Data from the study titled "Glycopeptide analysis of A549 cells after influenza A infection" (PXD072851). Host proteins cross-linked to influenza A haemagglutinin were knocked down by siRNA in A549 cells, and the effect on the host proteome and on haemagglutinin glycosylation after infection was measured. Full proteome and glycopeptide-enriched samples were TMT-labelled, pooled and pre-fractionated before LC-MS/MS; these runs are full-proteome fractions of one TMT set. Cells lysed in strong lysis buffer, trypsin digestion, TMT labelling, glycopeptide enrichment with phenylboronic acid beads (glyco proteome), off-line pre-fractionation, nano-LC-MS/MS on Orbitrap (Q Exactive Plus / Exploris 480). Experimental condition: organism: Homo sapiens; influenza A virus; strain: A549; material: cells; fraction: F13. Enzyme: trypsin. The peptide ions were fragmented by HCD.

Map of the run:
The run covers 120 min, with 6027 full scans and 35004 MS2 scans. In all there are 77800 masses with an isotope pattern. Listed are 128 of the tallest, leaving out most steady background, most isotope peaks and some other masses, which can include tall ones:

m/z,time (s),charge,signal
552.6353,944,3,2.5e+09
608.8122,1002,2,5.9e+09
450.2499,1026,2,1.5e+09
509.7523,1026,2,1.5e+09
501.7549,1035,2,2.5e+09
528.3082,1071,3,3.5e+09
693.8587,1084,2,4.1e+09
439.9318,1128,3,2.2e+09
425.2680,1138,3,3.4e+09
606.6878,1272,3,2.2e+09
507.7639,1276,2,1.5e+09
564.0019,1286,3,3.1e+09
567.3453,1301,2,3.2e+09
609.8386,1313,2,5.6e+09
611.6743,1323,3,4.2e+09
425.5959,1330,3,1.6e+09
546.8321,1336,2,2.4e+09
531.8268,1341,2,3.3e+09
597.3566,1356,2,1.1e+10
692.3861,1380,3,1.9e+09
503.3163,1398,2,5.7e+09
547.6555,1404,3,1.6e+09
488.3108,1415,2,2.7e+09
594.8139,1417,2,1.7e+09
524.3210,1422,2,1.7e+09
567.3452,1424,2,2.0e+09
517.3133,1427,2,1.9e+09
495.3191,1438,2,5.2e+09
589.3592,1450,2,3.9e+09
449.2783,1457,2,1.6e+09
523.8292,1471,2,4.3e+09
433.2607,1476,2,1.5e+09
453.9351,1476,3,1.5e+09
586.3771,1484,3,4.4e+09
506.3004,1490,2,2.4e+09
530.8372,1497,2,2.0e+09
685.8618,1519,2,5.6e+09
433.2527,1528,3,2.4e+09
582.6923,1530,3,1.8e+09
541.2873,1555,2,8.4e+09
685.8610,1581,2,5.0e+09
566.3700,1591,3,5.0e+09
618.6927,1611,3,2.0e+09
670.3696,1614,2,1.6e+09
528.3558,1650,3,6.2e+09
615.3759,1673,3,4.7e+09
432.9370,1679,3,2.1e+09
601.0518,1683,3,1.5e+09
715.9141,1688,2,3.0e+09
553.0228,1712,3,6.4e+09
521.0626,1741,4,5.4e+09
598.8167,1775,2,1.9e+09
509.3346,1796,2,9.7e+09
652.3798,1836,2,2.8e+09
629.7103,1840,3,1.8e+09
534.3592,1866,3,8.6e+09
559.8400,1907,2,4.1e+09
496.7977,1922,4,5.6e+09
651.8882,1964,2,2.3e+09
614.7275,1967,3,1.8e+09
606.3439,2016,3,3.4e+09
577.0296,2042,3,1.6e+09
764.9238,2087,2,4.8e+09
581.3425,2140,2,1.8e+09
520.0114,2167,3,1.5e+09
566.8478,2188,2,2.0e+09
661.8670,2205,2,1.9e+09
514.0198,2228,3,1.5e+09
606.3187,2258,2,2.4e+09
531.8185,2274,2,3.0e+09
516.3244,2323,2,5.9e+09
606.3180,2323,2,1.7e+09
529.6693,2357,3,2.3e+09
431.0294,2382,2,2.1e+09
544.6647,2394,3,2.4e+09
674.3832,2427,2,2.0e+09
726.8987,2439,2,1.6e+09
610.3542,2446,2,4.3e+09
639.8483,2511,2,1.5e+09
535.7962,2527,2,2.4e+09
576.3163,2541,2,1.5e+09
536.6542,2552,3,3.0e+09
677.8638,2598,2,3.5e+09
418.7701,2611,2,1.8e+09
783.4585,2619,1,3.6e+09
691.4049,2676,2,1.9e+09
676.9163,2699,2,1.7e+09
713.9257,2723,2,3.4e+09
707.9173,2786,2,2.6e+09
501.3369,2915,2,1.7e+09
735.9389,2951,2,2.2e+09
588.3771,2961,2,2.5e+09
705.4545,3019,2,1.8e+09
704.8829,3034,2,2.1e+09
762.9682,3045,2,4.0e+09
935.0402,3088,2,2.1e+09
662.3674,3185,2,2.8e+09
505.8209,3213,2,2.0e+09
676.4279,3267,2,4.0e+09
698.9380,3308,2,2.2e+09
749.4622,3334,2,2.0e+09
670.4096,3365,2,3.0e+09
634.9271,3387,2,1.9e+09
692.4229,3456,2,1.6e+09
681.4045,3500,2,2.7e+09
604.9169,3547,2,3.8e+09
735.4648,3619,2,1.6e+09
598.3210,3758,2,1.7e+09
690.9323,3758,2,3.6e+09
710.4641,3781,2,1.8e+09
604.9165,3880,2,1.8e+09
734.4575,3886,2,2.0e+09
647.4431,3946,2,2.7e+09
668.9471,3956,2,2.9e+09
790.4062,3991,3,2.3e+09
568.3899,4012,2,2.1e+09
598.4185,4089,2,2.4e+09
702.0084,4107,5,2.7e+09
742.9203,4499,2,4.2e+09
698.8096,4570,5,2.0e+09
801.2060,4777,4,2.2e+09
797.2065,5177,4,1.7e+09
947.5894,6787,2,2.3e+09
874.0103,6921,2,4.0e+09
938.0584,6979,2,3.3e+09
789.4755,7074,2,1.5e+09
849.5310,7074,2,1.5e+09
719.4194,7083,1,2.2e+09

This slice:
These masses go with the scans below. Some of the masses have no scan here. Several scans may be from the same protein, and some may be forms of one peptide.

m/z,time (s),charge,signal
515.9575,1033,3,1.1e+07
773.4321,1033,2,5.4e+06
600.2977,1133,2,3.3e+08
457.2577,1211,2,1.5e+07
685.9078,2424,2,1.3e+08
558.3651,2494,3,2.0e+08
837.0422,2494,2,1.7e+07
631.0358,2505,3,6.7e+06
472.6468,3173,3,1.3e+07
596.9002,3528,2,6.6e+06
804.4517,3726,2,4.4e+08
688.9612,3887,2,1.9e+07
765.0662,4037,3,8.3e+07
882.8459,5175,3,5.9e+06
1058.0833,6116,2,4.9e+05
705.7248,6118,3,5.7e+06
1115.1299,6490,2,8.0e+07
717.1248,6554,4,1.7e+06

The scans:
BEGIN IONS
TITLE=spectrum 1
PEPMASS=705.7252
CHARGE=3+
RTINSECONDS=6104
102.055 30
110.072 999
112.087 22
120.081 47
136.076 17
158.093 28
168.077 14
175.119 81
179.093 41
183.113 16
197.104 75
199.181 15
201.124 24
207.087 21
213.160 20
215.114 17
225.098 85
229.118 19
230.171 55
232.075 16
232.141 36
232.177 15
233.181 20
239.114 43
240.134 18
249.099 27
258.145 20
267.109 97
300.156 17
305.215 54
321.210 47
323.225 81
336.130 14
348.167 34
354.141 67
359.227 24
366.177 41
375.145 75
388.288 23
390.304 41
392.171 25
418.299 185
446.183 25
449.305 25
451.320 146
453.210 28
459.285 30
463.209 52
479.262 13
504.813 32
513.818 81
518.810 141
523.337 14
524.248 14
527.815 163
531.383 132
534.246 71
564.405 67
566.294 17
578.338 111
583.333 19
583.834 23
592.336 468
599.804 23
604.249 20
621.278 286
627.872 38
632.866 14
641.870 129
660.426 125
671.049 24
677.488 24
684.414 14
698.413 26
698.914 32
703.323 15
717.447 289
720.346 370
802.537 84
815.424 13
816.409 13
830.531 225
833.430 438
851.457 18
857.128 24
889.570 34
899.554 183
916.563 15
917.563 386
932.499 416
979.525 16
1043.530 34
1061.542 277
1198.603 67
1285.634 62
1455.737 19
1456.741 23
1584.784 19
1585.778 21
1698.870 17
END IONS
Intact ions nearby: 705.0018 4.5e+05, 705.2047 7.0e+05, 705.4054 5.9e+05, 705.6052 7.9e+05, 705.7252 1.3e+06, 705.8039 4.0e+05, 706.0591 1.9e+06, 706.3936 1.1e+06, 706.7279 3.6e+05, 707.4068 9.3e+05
Peptide call: (tmtpro)-LIEGLSHEVIVSAAC(cam)GR (confidence 99%)
Peak annotations: 175.12 y_1 | 232.14 y_2 | 392.17 y_3 | 463.21 y_4 | 534.25 y_5 | 621.28 y_6 | 720.35 y_7 | 833.43 y_8 | 932.50 y_9 | 1061.54 y_10 | 1198.60 y_11 | 599.80 y_11(2+) | 1285.63 y_12 | 1455.74 y_14 | 1584.78 y_15 | 418.30 b_1 | 531.38 b_2 | 660.43 b_3 | 717.45 b_4 | 830.53 b_5 | 917.56 b_6 | 527.82 b_7(2+) | 592.34 b_8(2+) | 641.87 b_9(2+) | 698.41 b_10(2+) | 158.09 y_1-17 | 215.11 y_2-17 | 375.15 y_3-17 | 446.18 y_4-17 | 604.25 y_6-17 | 703.32 y_7-17 | 815.42 y_8-18 | 816.41 y_8-17 | 1043.53 y_10-18 | 899.55 b_6-18 | 518.81 b_7-18(2+) | 583.33 b_8-18(2+) | 632.87 b_9-18(2+) | 390.30 a_1 | 802.54 a_5 | 889.57 a_6 | 183.11 LS-18 internal | 197.10 SH-28 internal | 201.12 LS internal | 207.09 SH-18 internal | 213.16 VI internal | 225.10 SH internal | 229.12 EV internal | 232.08 AC(cam) internal | 239.11 HE-28 internal | 240.13 GLS-18 internal | 249.10 HE-18 internal | 258.15 GLS internal | 267.11 HE internal | 300.16 IEG internal | 336.13 SHE-18 internal | 348.17 HEV-18 internal | 354.14 SHE internal | 366.18 HEV internal | 453.21 SHEV internal | 479.26 HEVI internal | 102.06 imm(E) | 110.07 imm(H) | 112.09 imm(R-17) | 305.22 tag ion | 583.83 b_8-18(2+) iso1 | 698.91 b_10(2+) iso1 | 1456.74 y_14 iso1 | 1585.78 y_15 iso1

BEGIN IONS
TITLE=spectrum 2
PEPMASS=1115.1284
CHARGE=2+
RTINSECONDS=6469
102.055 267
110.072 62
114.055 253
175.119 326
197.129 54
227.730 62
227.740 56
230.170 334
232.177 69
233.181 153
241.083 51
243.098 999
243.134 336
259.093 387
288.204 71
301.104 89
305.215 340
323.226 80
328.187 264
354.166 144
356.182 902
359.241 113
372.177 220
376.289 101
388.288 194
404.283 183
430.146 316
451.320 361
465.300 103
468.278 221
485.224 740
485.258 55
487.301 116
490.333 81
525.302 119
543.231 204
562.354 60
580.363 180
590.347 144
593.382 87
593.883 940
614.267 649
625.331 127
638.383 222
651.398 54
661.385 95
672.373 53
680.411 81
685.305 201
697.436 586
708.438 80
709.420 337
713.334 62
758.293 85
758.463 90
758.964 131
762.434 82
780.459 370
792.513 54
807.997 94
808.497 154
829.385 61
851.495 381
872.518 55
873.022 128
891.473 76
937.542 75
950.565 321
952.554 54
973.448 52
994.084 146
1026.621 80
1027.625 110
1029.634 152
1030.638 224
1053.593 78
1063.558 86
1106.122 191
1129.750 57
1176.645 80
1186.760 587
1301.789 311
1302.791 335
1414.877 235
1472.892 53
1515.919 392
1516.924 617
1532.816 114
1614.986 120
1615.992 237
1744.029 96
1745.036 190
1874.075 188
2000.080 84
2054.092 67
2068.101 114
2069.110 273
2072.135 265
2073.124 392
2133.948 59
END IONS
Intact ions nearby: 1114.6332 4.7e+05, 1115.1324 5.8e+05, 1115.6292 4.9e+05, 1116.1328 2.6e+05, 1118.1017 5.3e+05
Peptide call: (tmtpro)-VGEATETALTC(cam)LVEK(tmtpro) (confidence 90%)
Peak annotations: 451.32 y_1 | 580.36 y_2 | 792.51 y_4 | 952.55 y_5 | 1053.59 y_6 | 404.28 b_1 | 590.35 b_3 | 661.39 b_4 | 762.43 b_5 | 891.47 b_6 | 1063.56 b_8 | 1176.65 b_9 | 376.29 a_1 | 562.35 a_3 | 1106.12 p-18(2+) | 102.06 imm(E) | 305.22 tag ion

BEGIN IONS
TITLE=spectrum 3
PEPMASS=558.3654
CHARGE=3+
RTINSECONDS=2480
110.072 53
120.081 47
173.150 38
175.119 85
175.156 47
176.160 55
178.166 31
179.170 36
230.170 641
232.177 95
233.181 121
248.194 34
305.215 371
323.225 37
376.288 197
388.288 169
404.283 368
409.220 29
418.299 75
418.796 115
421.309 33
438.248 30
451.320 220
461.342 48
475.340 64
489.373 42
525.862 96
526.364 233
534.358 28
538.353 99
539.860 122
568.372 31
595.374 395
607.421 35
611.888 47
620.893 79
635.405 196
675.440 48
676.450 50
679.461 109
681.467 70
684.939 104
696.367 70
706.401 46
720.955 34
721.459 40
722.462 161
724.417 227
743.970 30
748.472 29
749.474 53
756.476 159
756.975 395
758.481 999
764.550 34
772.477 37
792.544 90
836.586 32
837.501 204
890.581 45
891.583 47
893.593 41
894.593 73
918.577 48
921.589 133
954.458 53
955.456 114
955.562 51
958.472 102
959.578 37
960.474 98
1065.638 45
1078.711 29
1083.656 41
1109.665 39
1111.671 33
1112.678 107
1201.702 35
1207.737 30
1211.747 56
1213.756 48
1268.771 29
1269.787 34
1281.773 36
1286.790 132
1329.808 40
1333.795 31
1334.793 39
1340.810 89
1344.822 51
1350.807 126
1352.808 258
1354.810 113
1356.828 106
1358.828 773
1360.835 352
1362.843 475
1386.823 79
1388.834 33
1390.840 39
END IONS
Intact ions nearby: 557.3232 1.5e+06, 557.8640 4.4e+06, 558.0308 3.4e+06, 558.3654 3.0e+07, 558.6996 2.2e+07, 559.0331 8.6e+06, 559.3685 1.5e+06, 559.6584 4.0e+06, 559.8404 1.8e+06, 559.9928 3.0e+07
Peptide call: (tmtpro)-VK(tmtpro)LEGSK(tmtpro) (confidence 99%)
Peak annotations: 451.32 y_1 | 538.35 y_2 | 595.37 y_3 | 724.42 y_4 | 837.50 y_5 | 635.41 y_6(2+) | 404.28 b_1 | 836.59 b_2 | 418.80 b_2(2+) | 475.34 b_3(2+) | 1078.71 b_4 | 539.86 b_4(2+) | 568.37 b_5(2+) | 611.89 b_6(2+) | 706.40 y_4-18 | 376.29 a_1 | 675.44 K(tmtpro)LE internal | 305.22 tag ion

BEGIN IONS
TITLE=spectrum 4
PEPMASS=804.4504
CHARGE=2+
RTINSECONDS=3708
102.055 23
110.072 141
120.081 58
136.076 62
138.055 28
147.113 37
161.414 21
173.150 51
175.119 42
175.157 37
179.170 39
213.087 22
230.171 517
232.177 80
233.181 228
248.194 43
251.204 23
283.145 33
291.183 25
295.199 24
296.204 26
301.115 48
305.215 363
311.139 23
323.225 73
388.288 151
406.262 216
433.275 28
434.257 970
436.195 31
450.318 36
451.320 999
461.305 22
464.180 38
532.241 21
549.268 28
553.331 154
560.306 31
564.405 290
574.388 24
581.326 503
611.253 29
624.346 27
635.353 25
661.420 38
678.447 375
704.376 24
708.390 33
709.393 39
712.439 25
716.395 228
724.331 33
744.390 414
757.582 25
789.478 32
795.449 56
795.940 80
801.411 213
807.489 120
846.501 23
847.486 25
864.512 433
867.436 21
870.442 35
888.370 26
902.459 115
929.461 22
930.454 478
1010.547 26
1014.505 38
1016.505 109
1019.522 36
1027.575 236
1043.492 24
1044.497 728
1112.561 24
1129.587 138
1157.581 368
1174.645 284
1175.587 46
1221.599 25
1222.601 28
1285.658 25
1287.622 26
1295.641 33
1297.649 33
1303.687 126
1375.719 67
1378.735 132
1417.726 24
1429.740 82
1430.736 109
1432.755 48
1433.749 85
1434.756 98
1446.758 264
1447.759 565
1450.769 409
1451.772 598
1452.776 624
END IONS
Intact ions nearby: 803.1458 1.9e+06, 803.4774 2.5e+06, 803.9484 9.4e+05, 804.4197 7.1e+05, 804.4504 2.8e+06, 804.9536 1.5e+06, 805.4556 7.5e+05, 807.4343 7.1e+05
Peptide call: (tmtpro)-EFYGENIK(tmtpro) (confidence 99%)
Peak annotations: 451.32 y_1 | 564.41 y_2 | 678.45 y_3 | 807.49 y_4 | 864.51 y_5 | 1027.58 y_6 | 1174.65 y_7 | 434.26 b_1 | 581.33 b_2 | 744.39 b_3 | 801.41 b_4 | 930.45 b_5 | 1044.50 b_6 | 1157.58 b_7 | 661.42 y_3-17 | 789.48 y_4-18 | 846.50 y_5-18 | 847.49 y_5-17 | 1010.55 y_6-17 | 406.26 a_1 | 553.33 a_2 | 716.40 a_3 | 902.46 a_5 | 1016.51 a_6 | 1129.59 a_7 | 795.45 p-18(2+) | 795.94 p-17(2+) | 283.15 FY-28 internal | 301.12 GEN internal | 311.14 FY internal | 464.18 YGEN internal | 102.06 imm(E) | 120.08 imm(F) | 136.08 imm(Y) | 305.22 tag ion

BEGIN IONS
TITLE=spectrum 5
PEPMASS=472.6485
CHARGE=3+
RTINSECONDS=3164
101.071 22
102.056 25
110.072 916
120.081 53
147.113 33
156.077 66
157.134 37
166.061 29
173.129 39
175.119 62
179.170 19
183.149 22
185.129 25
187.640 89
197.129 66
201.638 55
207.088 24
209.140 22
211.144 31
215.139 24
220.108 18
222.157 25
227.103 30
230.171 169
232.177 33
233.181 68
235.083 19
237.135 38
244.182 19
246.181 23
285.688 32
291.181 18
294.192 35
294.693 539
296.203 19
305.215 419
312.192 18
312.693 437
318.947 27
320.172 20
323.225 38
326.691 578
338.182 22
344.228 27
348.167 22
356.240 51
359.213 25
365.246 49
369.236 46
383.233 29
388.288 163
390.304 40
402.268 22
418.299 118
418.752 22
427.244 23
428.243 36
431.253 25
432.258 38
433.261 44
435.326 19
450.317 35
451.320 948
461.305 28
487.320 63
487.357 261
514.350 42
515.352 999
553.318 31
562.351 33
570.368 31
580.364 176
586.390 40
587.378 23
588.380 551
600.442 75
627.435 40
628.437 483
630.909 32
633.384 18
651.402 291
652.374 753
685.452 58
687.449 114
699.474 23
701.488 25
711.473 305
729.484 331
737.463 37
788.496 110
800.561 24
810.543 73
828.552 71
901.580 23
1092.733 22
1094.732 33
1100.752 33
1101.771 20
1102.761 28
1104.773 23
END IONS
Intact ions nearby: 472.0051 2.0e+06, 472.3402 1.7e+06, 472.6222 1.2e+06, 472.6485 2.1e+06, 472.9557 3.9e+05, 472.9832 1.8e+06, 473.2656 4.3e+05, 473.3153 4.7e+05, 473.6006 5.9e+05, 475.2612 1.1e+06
Peptide call: (tmtpro)-PIITVHK(tmtpro) (confidence 99%)
Peak annotations: 451.32 y_1 | 588.38 y_2 | 294.69 y_2(2+) | 687.45 y_3 | 344.23 y_3(2+) | 788.50 y_4 | 901.58 y_5 | 402.27 b_1 | 515.35 b_2 | 628.44 b_3 | 729.48 b_4 | 828.55 b_5 | 570.37 y_2-18 | 711.47 b_4-18 | 810.54 b_5-18 | 487.36 a_2 | 600.44 a_3 | 701.49 a_4 | 800.56 a_5 | 197.13 IT-18 internal | 209.14 VH-28 internal | 215.14 IT internal | 237.14 VH internal | 320.17 TVH-18 internal | 338.18 TVH internal | 110.07 imm(H) | 305.22 tag ion

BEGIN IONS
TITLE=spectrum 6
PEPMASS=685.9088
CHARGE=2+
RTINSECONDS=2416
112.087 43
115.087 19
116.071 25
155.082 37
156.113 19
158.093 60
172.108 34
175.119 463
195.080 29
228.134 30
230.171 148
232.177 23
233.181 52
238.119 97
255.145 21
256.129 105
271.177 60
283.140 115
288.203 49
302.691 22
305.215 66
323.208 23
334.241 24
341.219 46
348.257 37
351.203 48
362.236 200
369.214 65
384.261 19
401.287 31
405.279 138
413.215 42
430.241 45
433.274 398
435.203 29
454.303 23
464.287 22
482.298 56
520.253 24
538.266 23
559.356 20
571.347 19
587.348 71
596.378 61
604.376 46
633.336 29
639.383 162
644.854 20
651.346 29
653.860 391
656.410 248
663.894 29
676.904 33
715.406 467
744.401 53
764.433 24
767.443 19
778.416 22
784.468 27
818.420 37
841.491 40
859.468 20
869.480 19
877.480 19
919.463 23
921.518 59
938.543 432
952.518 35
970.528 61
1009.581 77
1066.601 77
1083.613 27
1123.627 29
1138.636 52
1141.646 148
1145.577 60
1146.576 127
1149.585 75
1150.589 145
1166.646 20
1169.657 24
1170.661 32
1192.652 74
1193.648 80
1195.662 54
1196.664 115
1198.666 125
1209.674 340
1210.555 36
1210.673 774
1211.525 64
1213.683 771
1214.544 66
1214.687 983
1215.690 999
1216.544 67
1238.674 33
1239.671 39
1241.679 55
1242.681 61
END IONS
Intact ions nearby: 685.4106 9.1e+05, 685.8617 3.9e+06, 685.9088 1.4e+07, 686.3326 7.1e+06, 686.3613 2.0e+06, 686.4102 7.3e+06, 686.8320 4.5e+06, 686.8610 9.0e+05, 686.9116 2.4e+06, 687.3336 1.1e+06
Peptide call: (tmtpro)-GAPGQPGTILR (confidence 99%)
Peak annotations: 175.12 y_1 | 288.20 y_2 | 401.29 y_3 | 559.36 y_5 | 656.41 y_6 | 784.47 y_7 | 841.49 y_8 | 938.54 y_9 | 1009.58 y_10 | 362.24 b_1 | 433.27 b_2 | 587.35 b_4 | 715.41 b_5 | 869.48 b_7 | 970.53 b_8 | 1083.61 b_9 | 158.09 y_1-17 | 271.18 y_2-17 | 384.26 y_3-17 | 639.38 y_6-17 | 767.44 y_7-17 | 921.52 y_9-17 | 952.52 b_8-18 | 334.24 a_1 | 405.28 a_2 | 676.90 p-18(2+) | 238.12 PGT-18 internal | 256.13 PGT internal | 283.14 PGQ internal | 369.21 PGTI internal | 482.30 PGTIL internal | 538.27 PGQPGT internal | 112.09 imm(R-17) | 305.22 tag ion

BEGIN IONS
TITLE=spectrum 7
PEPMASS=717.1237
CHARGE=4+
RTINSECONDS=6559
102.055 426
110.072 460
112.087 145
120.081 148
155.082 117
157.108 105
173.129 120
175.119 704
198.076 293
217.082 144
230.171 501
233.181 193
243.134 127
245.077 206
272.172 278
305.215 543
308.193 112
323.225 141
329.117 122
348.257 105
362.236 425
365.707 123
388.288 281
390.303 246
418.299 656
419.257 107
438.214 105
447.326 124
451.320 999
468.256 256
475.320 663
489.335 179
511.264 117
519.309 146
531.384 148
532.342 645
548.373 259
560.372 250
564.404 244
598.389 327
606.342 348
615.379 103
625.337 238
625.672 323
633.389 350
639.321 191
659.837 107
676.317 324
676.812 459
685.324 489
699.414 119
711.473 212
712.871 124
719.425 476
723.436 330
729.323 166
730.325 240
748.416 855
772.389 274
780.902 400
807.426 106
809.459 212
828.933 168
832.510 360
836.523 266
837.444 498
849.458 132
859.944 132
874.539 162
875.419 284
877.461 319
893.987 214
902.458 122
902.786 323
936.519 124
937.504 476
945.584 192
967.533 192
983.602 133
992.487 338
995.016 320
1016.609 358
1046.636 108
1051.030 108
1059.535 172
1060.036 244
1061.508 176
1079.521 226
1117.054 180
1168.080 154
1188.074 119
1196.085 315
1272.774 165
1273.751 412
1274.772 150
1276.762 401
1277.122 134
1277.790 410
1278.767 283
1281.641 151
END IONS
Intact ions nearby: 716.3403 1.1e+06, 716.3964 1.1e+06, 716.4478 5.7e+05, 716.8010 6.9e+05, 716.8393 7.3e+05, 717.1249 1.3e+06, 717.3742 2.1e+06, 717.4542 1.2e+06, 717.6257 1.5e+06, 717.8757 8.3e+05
Peptide call: no peptide assigned
Part of the spectrum fits: (tmtpro)-IAAYLFK(tmtpro), 2+, precursor 717.46. Ions: 451.32 y_1 | 489.34 b_2 | 560.37 b_3 | 598.39 y_2 | 711.47 y_3 | 723.44 b_4 | 836.52 b_5 | 874.54 y_4 | 1016.61 y_6

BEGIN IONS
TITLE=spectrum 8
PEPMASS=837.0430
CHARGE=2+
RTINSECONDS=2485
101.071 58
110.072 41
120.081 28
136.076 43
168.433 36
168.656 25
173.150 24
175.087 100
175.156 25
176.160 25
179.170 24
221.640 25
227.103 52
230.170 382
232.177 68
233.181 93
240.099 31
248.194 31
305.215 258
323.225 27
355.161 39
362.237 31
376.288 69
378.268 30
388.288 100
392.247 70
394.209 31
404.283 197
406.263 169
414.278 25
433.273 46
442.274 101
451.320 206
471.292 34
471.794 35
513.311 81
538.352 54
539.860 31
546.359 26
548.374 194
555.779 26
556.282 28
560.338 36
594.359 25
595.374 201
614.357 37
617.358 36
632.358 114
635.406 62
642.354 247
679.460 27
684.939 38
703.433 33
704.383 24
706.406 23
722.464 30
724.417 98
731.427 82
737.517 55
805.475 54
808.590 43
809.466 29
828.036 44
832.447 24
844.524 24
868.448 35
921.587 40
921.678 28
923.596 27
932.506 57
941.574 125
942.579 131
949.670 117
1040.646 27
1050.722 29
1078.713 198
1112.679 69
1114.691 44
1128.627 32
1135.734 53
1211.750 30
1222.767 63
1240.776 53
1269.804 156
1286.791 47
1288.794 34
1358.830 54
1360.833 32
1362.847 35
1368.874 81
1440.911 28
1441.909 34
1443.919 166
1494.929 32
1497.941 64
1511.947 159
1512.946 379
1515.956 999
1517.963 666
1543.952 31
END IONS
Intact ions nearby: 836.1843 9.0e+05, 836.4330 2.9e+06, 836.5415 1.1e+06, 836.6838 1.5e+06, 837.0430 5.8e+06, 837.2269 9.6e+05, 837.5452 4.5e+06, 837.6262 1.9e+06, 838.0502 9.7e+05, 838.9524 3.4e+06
The same neutral mass as scan 3, in a different charge state and at about the same time. The peaks in common include that scan's b_1, b_4, b_4(2+), y_1, y_2, y_3, y_4 and y_6(2+).
Peptide call: (tmtpro)-VK(tmtpro)LEGSK(tmtpro) (confidence 90%)
Peak annotations: 451.32 y_1 | 538.35 y_2 | 595.37 y_3 | 724.42 y_4 | 1269.80 y_6 | 635.41 y_6(2+) | 404.28 b_1 | 949.67 b_3 | 1078.71 b_4 | 539.86 b_4(2+) | 1135.73 b_5 | 1222.77 b_6 | 706.41 y_4-18 | 376.29 a_1 | 808.59 a_2 | 921.68 a_3 | 1050.72 a_4 | 828.04 p-18(2+) | 305.22 tag ion

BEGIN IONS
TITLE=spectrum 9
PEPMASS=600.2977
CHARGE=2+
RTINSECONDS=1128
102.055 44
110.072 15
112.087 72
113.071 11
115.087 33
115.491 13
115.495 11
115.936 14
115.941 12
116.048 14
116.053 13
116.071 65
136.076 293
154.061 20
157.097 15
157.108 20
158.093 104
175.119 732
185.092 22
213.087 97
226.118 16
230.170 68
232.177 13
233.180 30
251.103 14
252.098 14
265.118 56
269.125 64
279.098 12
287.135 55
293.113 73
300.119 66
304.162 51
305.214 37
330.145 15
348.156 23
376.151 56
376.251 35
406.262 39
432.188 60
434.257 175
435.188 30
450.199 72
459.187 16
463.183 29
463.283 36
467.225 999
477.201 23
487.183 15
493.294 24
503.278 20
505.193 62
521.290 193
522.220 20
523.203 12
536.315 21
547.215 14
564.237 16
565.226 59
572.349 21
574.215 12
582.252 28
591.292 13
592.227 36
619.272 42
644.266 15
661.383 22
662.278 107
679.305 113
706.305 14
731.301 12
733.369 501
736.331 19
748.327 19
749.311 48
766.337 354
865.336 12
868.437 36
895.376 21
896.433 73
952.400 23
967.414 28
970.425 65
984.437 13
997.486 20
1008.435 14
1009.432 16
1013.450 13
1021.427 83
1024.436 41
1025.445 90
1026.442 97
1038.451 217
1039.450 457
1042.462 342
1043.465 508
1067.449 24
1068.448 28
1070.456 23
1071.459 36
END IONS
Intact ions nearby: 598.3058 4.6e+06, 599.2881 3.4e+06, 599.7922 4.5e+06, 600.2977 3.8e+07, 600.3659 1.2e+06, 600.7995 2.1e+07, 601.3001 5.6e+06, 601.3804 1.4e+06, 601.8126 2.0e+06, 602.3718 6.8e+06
Peptide call: (tmtpro)-ESPDYER (confidence 99%)
Peak annotations: 175.12 y_1 | 304.16 y_2 | 467.23 y_3 | 582.25 y_4 | 679.31 y_5 | 766.34 y_6 | 434.26 b_1 | 521.29 b_2 | 733.37 b_4 | 896.43 b_5 | 157.11 y_1-18 | 158.09 y_1-17 | 287.14 y_2-17 | 450.20 y_3-17 | 564.24 y_4-18 | 565.23 y_4-17 | 662.28 y_5-17 | 748.33 y_6-18 | 749.31 y_6-17 | 503.28 b_2-18 | 406.26 a_1 | 493.29 a_2 | 868.44 a_5 | 591.29 p-18(2+) | 157.10 SP-28 internal | 185.09 SP internal | 213.09 PD internal | 251.10 DY-28 internal | 265.12 YE-28 internal | 279.10 DY internal | 293.11 YE internal | 300.12 SPD internal | 376.15 PDY internal | 463.18 SPDY internal | 505.19 PDYE internal | 102.06 imm(E) | 112.09 imm(R-17) | 136.08 imm(Y) | 305.21 tag ion

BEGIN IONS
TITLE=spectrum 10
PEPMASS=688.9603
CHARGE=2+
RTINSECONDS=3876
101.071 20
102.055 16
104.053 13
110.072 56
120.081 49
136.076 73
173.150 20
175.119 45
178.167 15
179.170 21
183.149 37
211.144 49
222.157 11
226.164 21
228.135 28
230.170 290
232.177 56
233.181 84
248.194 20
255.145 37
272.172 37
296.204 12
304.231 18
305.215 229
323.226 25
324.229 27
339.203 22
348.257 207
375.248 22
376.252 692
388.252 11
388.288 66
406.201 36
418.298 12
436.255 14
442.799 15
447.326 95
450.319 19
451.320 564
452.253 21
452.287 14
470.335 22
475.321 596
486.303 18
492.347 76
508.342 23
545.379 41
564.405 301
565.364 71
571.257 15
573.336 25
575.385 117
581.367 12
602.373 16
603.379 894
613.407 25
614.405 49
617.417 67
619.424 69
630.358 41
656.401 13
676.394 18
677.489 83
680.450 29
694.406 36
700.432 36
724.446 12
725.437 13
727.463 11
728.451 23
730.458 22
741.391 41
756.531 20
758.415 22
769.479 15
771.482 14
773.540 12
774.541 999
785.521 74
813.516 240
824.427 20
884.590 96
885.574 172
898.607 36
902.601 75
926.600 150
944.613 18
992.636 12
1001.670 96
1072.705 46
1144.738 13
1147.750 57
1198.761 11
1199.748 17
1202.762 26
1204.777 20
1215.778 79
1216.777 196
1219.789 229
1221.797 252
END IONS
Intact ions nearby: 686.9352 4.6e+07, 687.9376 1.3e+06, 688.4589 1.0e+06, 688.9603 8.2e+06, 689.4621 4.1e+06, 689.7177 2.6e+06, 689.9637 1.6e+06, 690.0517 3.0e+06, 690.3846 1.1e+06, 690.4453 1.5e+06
Peptide call: (tmtpro)-AVQPLLK(tmtpro) (confidence 99%)
Peak annotations: 451.32 y_1 | 564.41 y_2 | 677.49 y_3 | 774.54 y_4 | 902.60 y_5 | 1001.67 y_6 | 376.25 b_1 | 475.32 b_2 | 603.38 b_3 | 700.43 b_4 | 813.52 b_5 | 926.60 b_6 | 756.53 y_4-18 | 885.57 y_5-17 | 348.26 a_1 | 447.33 a_2 | 575.39 a_3 | 785.52 a_5 | 898.61 a_6 | 680.45 p-17(2+) | 183.15 PL-28 internal | 211.14 PL internal | 228.14 VQ internal | 324.23 PLL internal | 339.20 QPL internal | 452.29 QPLL internal | 101.07 imm(Q) | 305.22 tag ion

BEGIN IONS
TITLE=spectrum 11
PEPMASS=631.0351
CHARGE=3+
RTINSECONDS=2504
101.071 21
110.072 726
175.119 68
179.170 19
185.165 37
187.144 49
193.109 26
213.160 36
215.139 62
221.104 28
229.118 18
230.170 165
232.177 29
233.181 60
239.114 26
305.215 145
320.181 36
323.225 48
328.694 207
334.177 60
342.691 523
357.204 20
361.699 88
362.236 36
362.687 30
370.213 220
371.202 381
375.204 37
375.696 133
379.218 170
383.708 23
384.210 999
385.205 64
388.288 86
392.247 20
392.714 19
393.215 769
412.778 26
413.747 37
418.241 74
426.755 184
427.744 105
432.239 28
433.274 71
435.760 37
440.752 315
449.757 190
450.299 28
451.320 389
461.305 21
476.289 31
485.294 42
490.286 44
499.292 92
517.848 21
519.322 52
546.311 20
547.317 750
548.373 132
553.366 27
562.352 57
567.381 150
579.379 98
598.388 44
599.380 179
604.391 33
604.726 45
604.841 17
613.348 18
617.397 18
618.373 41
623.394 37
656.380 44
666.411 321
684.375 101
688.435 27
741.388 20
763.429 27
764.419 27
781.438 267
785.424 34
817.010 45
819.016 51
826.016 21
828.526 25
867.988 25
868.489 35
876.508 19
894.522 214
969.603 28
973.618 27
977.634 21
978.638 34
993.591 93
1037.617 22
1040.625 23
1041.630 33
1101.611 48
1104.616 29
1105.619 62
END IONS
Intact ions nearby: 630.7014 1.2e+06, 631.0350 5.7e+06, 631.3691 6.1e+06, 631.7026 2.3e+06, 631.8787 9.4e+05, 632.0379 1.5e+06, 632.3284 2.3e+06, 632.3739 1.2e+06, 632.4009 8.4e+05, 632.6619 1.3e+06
Peptide call: (tmtpro)-GANHTLVLDSQK(tmtpro) (confidence 99%)
Peak annotations: 451.32 y_1 | 579.38 y_2 | 666.41 y_3 | 781.44 y_4 | 894.52 y_5 | 993.59 y_6 | 362.24 b_1 | 433.27 b_2 | 547.32 b_3 | 684.38 b_4 | 342.69 b_4(2+) | 785.42 b_5 | 393.22 b_5(2+) | 449.76 b_6(2+) | 499.29 b_7(2+) | 613.35 b_9(2+) | 562.35 y_2-17 | 763.43 y_4-18 | 764.42 y_4-17 | 876.51 y_5-18 | 334.18 b_4-17(2+) | 384.21 b_5-18(2+) | 440.75 b_6-18(2+) | 490.29 b_7-18(2+) | 519.32 a_3 | 656.38 a_4 | 185.17 LV-28 internal | 187.14 TL-28 internal | 213.16 LV internal | 215.14 TL internal | 221.10 HT-18 internal | 229.12 LD internal | 239.11 HT internal | 101.07 imm(Q) | 110.07 imm(H) | 305.22 tag ion

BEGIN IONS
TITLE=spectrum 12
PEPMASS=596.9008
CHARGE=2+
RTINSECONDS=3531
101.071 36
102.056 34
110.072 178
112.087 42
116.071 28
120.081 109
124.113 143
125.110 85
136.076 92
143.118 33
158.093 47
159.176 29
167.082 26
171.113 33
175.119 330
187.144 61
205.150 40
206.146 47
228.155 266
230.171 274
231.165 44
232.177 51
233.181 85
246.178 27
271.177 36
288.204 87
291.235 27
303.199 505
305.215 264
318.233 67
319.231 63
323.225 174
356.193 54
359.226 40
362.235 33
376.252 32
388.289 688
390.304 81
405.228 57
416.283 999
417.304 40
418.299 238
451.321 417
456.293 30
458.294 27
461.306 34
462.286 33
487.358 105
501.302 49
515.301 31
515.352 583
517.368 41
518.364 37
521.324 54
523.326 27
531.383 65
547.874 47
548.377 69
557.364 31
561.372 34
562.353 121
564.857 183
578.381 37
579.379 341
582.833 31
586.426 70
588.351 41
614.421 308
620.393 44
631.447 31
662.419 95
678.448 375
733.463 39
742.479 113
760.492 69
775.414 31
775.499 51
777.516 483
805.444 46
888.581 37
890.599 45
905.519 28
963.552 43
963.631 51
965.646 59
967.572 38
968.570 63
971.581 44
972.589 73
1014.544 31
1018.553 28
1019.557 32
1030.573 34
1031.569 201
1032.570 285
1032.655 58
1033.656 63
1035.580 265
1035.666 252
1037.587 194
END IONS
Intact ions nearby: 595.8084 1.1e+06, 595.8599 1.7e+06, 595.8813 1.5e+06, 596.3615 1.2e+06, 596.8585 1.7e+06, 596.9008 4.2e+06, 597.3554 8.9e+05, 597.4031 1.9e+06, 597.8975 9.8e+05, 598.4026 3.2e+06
Peptide call: no peptide assigned

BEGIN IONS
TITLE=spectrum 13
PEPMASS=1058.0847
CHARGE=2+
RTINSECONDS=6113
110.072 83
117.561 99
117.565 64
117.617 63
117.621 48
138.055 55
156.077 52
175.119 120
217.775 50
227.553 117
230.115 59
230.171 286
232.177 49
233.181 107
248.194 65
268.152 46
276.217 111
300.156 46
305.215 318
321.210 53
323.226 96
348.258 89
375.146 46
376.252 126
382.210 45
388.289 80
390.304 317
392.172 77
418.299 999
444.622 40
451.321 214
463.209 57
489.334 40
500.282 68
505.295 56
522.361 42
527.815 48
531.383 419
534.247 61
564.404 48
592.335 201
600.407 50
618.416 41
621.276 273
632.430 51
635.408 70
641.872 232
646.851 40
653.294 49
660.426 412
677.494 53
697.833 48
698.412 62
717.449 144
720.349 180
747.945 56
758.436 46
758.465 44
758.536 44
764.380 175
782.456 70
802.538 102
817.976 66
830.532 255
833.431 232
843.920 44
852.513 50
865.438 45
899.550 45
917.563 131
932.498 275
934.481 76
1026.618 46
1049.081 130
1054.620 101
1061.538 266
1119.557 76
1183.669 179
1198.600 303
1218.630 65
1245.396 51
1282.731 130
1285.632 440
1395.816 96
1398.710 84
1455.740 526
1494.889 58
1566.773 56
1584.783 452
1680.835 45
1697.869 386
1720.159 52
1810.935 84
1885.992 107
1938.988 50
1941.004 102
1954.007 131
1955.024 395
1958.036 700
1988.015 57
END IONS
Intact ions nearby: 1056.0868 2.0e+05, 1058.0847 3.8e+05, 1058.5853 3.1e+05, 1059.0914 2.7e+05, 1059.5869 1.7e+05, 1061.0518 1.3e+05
Same neutral mass as scan 1, in a different charge state and at about the same time. The peaks in common include scan 1's y_7, y_8, y_9, y_10, y_11, y_12, y_14 and y_15.
Peptide call: (tmtpro)-LIEGLSHEVIVSAAC(cam)GR (confidence 99%)
Peak annotations: 175.12 y_1 | 392.17 y_3 | 463.21 y_4 | 534.25 y_5 | 621.28 y_6 | 720.35 y_7 | 833.43 y_8 | 932.50 y_9 | 1061.54 y_10 | 1198.60 y_11 | 1285.63 y_12 | 1398.71 y_13 | 1455.74 y_14 | 1584.78 y_15 | 1697.87 y_16 | 418.30 b_1 | 531.38 b_2 | 660.43 b_3 | 717.45 b_4 | 830.53 b_5 | 917.56 b_6 | 1054.62 b_7 | 1183.67 b_8 | 592.34 b_8(2+) | 1282.73 b_9 | 641.87 b_9(2+) | 1395.82 b_10 | 698.41 b_10(2+) | 1494.89 b_11 | 747.95 b_11(2+) | 375.15 y_3-17 | 1566.77 y_15-18 | 1680.84 y_16-17 | 899.55 b_6-18 | 782.46 b_12-18(2+) | 817.98 b_13-18(2+) | 390.30 a_1 | 632.43 a_3 | 802.54 a_5 | 1049.08 p-18(2+) | 230.12 SAA internal | 300.16 IEG internal | 110.07 imm(H) | 305.22 tag ion

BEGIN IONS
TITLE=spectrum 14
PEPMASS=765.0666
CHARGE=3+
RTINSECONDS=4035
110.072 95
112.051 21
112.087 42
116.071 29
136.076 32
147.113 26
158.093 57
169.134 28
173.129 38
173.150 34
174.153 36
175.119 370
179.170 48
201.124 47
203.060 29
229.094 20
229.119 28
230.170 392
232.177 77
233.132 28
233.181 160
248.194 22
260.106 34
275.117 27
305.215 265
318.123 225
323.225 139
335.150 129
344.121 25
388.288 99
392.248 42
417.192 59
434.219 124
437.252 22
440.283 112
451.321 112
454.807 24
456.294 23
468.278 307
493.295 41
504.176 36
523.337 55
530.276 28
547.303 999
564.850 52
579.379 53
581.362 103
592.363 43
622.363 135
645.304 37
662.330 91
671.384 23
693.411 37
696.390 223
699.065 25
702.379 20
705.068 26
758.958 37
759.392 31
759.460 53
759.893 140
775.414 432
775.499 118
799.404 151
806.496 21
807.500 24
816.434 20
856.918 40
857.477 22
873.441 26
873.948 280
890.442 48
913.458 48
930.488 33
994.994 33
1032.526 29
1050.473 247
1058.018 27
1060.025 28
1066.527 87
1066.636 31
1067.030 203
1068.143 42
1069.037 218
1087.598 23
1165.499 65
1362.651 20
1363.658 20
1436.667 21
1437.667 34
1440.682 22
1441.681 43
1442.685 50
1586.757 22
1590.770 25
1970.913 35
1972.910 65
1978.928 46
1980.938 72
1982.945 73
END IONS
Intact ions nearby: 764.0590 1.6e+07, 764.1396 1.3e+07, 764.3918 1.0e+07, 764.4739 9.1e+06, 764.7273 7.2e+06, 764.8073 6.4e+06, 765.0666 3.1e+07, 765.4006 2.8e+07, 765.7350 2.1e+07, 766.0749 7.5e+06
Peptide call: (tmtpro)-YIDK(tmtpro)DC(cam)DLDIVC(cam)R (confidence 99%)
Peak annotations: 175.12 y_1 | 335.15 y_2 | 434.22 y_3 | 547.30 y_4 | 662.33 y_5 | 775.41 y_6 | 890.44 y_7 | 1050.47 y_8 | 1165.50 y_9 | 799.40 y_10(2+) | 856.92 y_11(2+) | 913.46 y_12(2+) | 468.28 b_1 | 581.36 b_2 | 696.39 b_3 | 564.85 b_4(2+) | 622.36 b_5(2+) | 702.38 b_6(2+) | 759.89 b_7(2+) | 816.43 b_8(2+) | 873.95 b_9(2+) | 930.49 b_10(2+) | 158.09 y_1-17 | 318.12 y_2-17 | 417.19 y_3-17 | 530.28 y_4-17 | 645.30 y_5-17 | 440.28 a_1 | 759.39 p-17(3+) | 201.12 ID-28 internal | 229.12 ID internal | 260.11 VC(cam) internal | 504.18 DC(cam)DL internal | 112.09 imm(R-17) | 136.08 imm(Y) | 305.22 tag ion

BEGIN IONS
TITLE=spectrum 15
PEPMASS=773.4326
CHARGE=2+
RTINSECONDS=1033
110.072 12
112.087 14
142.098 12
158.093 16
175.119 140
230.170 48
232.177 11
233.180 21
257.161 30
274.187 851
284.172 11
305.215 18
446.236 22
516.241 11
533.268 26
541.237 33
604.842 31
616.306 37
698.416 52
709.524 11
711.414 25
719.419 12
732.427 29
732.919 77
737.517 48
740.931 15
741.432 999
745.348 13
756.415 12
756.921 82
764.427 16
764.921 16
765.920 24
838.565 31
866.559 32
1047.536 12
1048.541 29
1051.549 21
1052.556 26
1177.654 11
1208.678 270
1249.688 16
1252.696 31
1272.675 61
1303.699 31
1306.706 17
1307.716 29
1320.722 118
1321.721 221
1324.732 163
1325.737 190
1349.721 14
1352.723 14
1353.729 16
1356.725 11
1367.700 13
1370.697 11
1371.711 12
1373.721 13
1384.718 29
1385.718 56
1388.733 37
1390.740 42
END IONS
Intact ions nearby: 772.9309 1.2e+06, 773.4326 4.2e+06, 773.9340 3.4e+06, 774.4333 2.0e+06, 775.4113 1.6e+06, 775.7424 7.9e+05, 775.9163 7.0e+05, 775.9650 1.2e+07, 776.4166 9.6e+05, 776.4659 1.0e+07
Peptide call: (tmtpro)-K(tmtpro)EM(ox)SGDVR (confidence 99%)
Peak annotations: 175.12 y_1 | 274.19 y_2 | 446.24 y_4 | 533.27 y_5 | 737.52 b_1 | 866.56 b_2 | 1272.68 b_6 | 158.09 y_1-17 | 257.16 y_2-17 | 516.24 y_5-17 | 616.31 y_6-64 | 745.35 y_7-64 | 1208.68 b_6-64 | 1353.73 b_7-18 | 709.52 a_1 | 838.57 a_2 | 741.43 p-64(2+) | 764.43 p-18(2+) | 764.92 p-17(2+) | 112.09 imm(R-17) | 305.22 tag ion

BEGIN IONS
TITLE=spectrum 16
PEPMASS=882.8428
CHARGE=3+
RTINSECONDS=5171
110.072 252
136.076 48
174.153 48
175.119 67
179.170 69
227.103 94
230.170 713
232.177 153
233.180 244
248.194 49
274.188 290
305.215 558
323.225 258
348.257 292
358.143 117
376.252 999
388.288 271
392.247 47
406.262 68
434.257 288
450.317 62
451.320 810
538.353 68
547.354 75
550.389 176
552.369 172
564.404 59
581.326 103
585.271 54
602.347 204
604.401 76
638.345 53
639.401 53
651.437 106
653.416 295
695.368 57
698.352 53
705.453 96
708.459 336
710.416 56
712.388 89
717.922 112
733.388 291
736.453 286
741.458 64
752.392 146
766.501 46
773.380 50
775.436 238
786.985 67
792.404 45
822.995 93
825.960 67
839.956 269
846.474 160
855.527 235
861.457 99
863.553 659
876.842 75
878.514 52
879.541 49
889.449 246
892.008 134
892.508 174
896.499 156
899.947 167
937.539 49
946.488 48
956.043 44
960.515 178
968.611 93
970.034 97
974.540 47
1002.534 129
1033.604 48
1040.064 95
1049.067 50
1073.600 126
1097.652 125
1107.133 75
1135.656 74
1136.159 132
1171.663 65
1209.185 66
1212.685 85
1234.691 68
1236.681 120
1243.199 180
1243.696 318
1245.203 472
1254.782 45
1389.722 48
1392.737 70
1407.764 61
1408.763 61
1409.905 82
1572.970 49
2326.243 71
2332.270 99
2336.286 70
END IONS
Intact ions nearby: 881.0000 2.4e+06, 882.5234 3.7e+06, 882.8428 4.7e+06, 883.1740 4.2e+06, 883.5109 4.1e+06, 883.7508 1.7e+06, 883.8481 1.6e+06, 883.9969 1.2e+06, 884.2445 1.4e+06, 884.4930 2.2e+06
Peptide call: (tmtpro)-EFGGGHIK(tmtpro)DELFGTVK(tmtpro) (confidence 99%)
Peak annotations: 451.32 y_1 | 550.39 y_2 | 651.44 y_3 | 708.46 y_4 | 855.53 y_5 | 968.61 y_6 | 1097.65 y_7 | 1212.69 y_8 | 823.00 y_9(2+) | 879.54 y_10(2+) | 1033.60 y_14(2+) | 1107.13 y_15(2+) | 434.26 b_1 | 581.33 b_2 | 638.35 b_3 | 695.37 b_4 | 752.39 b_5 | 889.45 b_6 | 1002.53 b_7 | 717.92 b_8(2+) | 775.44 b_9(2+) | 839.96 b_10(2+) | 896.50 b_11(2+) | 970.03 b_12(2+) | 1049.07 b_14(2+) | 1040.06 b_14-18(2+) | 406.26 a_1 | 861.46 a_6 | 974.54 a_7 | 876.84 p-18(3+) | 110.07 imm(H) | 305.22 tag ion

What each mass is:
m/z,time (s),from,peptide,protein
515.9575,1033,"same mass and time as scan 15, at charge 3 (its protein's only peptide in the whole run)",(tmtpro)-K(tmtpro)EM(ox)SGDVR,ANXA6 (rests on one peptide)
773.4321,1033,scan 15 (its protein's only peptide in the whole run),(tmtpro)-K(tmtpro)EM(ox)SGDVR,ANXA6 (rests on one peptide)
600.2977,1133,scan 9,(tmtpro)-ESPDYER,ALDH3A2
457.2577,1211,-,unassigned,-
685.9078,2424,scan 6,(tmtpro)-GAPGQPGTILR,HCFC1
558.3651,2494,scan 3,(tmtpro)-VK(tmtpro)LEGSK(tmtpro),RCC2
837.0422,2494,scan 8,(tmtpro)-VK(tmtpro)LEGSK(tmtpro),RCC2
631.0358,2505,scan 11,(tmtpro)-GANHTLVLDSQK(tmtpro),RCC2
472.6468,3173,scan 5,(tmtpro)-PIITVHK(tmtpro),HCFC1
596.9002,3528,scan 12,unassigned,-
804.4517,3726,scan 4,(tmtpro)-EFYGENIK(tmtpro),ALDH3A2
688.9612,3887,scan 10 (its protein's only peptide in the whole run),(tmtpro)-AVQPLLK(tmtpro),FANCI (rests on one peptide)
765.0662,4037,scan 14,(tmtpro)-YIDK(tmtpro)DC(cam)DLDIVC(cam)R,ALDH3A2
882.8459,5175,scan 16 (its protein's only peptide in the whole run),(tmtpro)-EFGGGHIK(tmtpro)DELFGTVK(tmtpro),TWF2 (rests on one peptide)
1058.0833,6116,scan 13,(tmtpro)-LIEGLSHEVIVSAAC(cam)GR,RCC2
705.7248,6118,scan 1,(tmtpro)-LIEGLSHEVIVSAAC(cam)GR,RCC2
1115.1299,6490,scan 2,(tmtpro)-VGEATETALTC(cam)LVEK(tmtpro),ATP2A2 (or a close relative)
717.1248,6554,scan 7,unassigned,-

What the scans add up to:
- Scans 1, 3, 8, 11 and 13: 3 peptides of Protein RCC2 (RCC2, Q9P258). These scans cover residues 95-101, 195-211 and 338-349 of its 522 residues.
- Scans 4, 9 and 14: 3 peptides of Aldehyde dehydrogenase family 3 member A2 (ALDH3A2, P51648). These scans cover residues 215-227 and 267-281 of its 485 residues.
- Scans 5 and 6: 2 peptides of Host cell factor 1 (HCFC1, P51610). These scans cover residues 631-637 and 837-847 of its 2035 residues.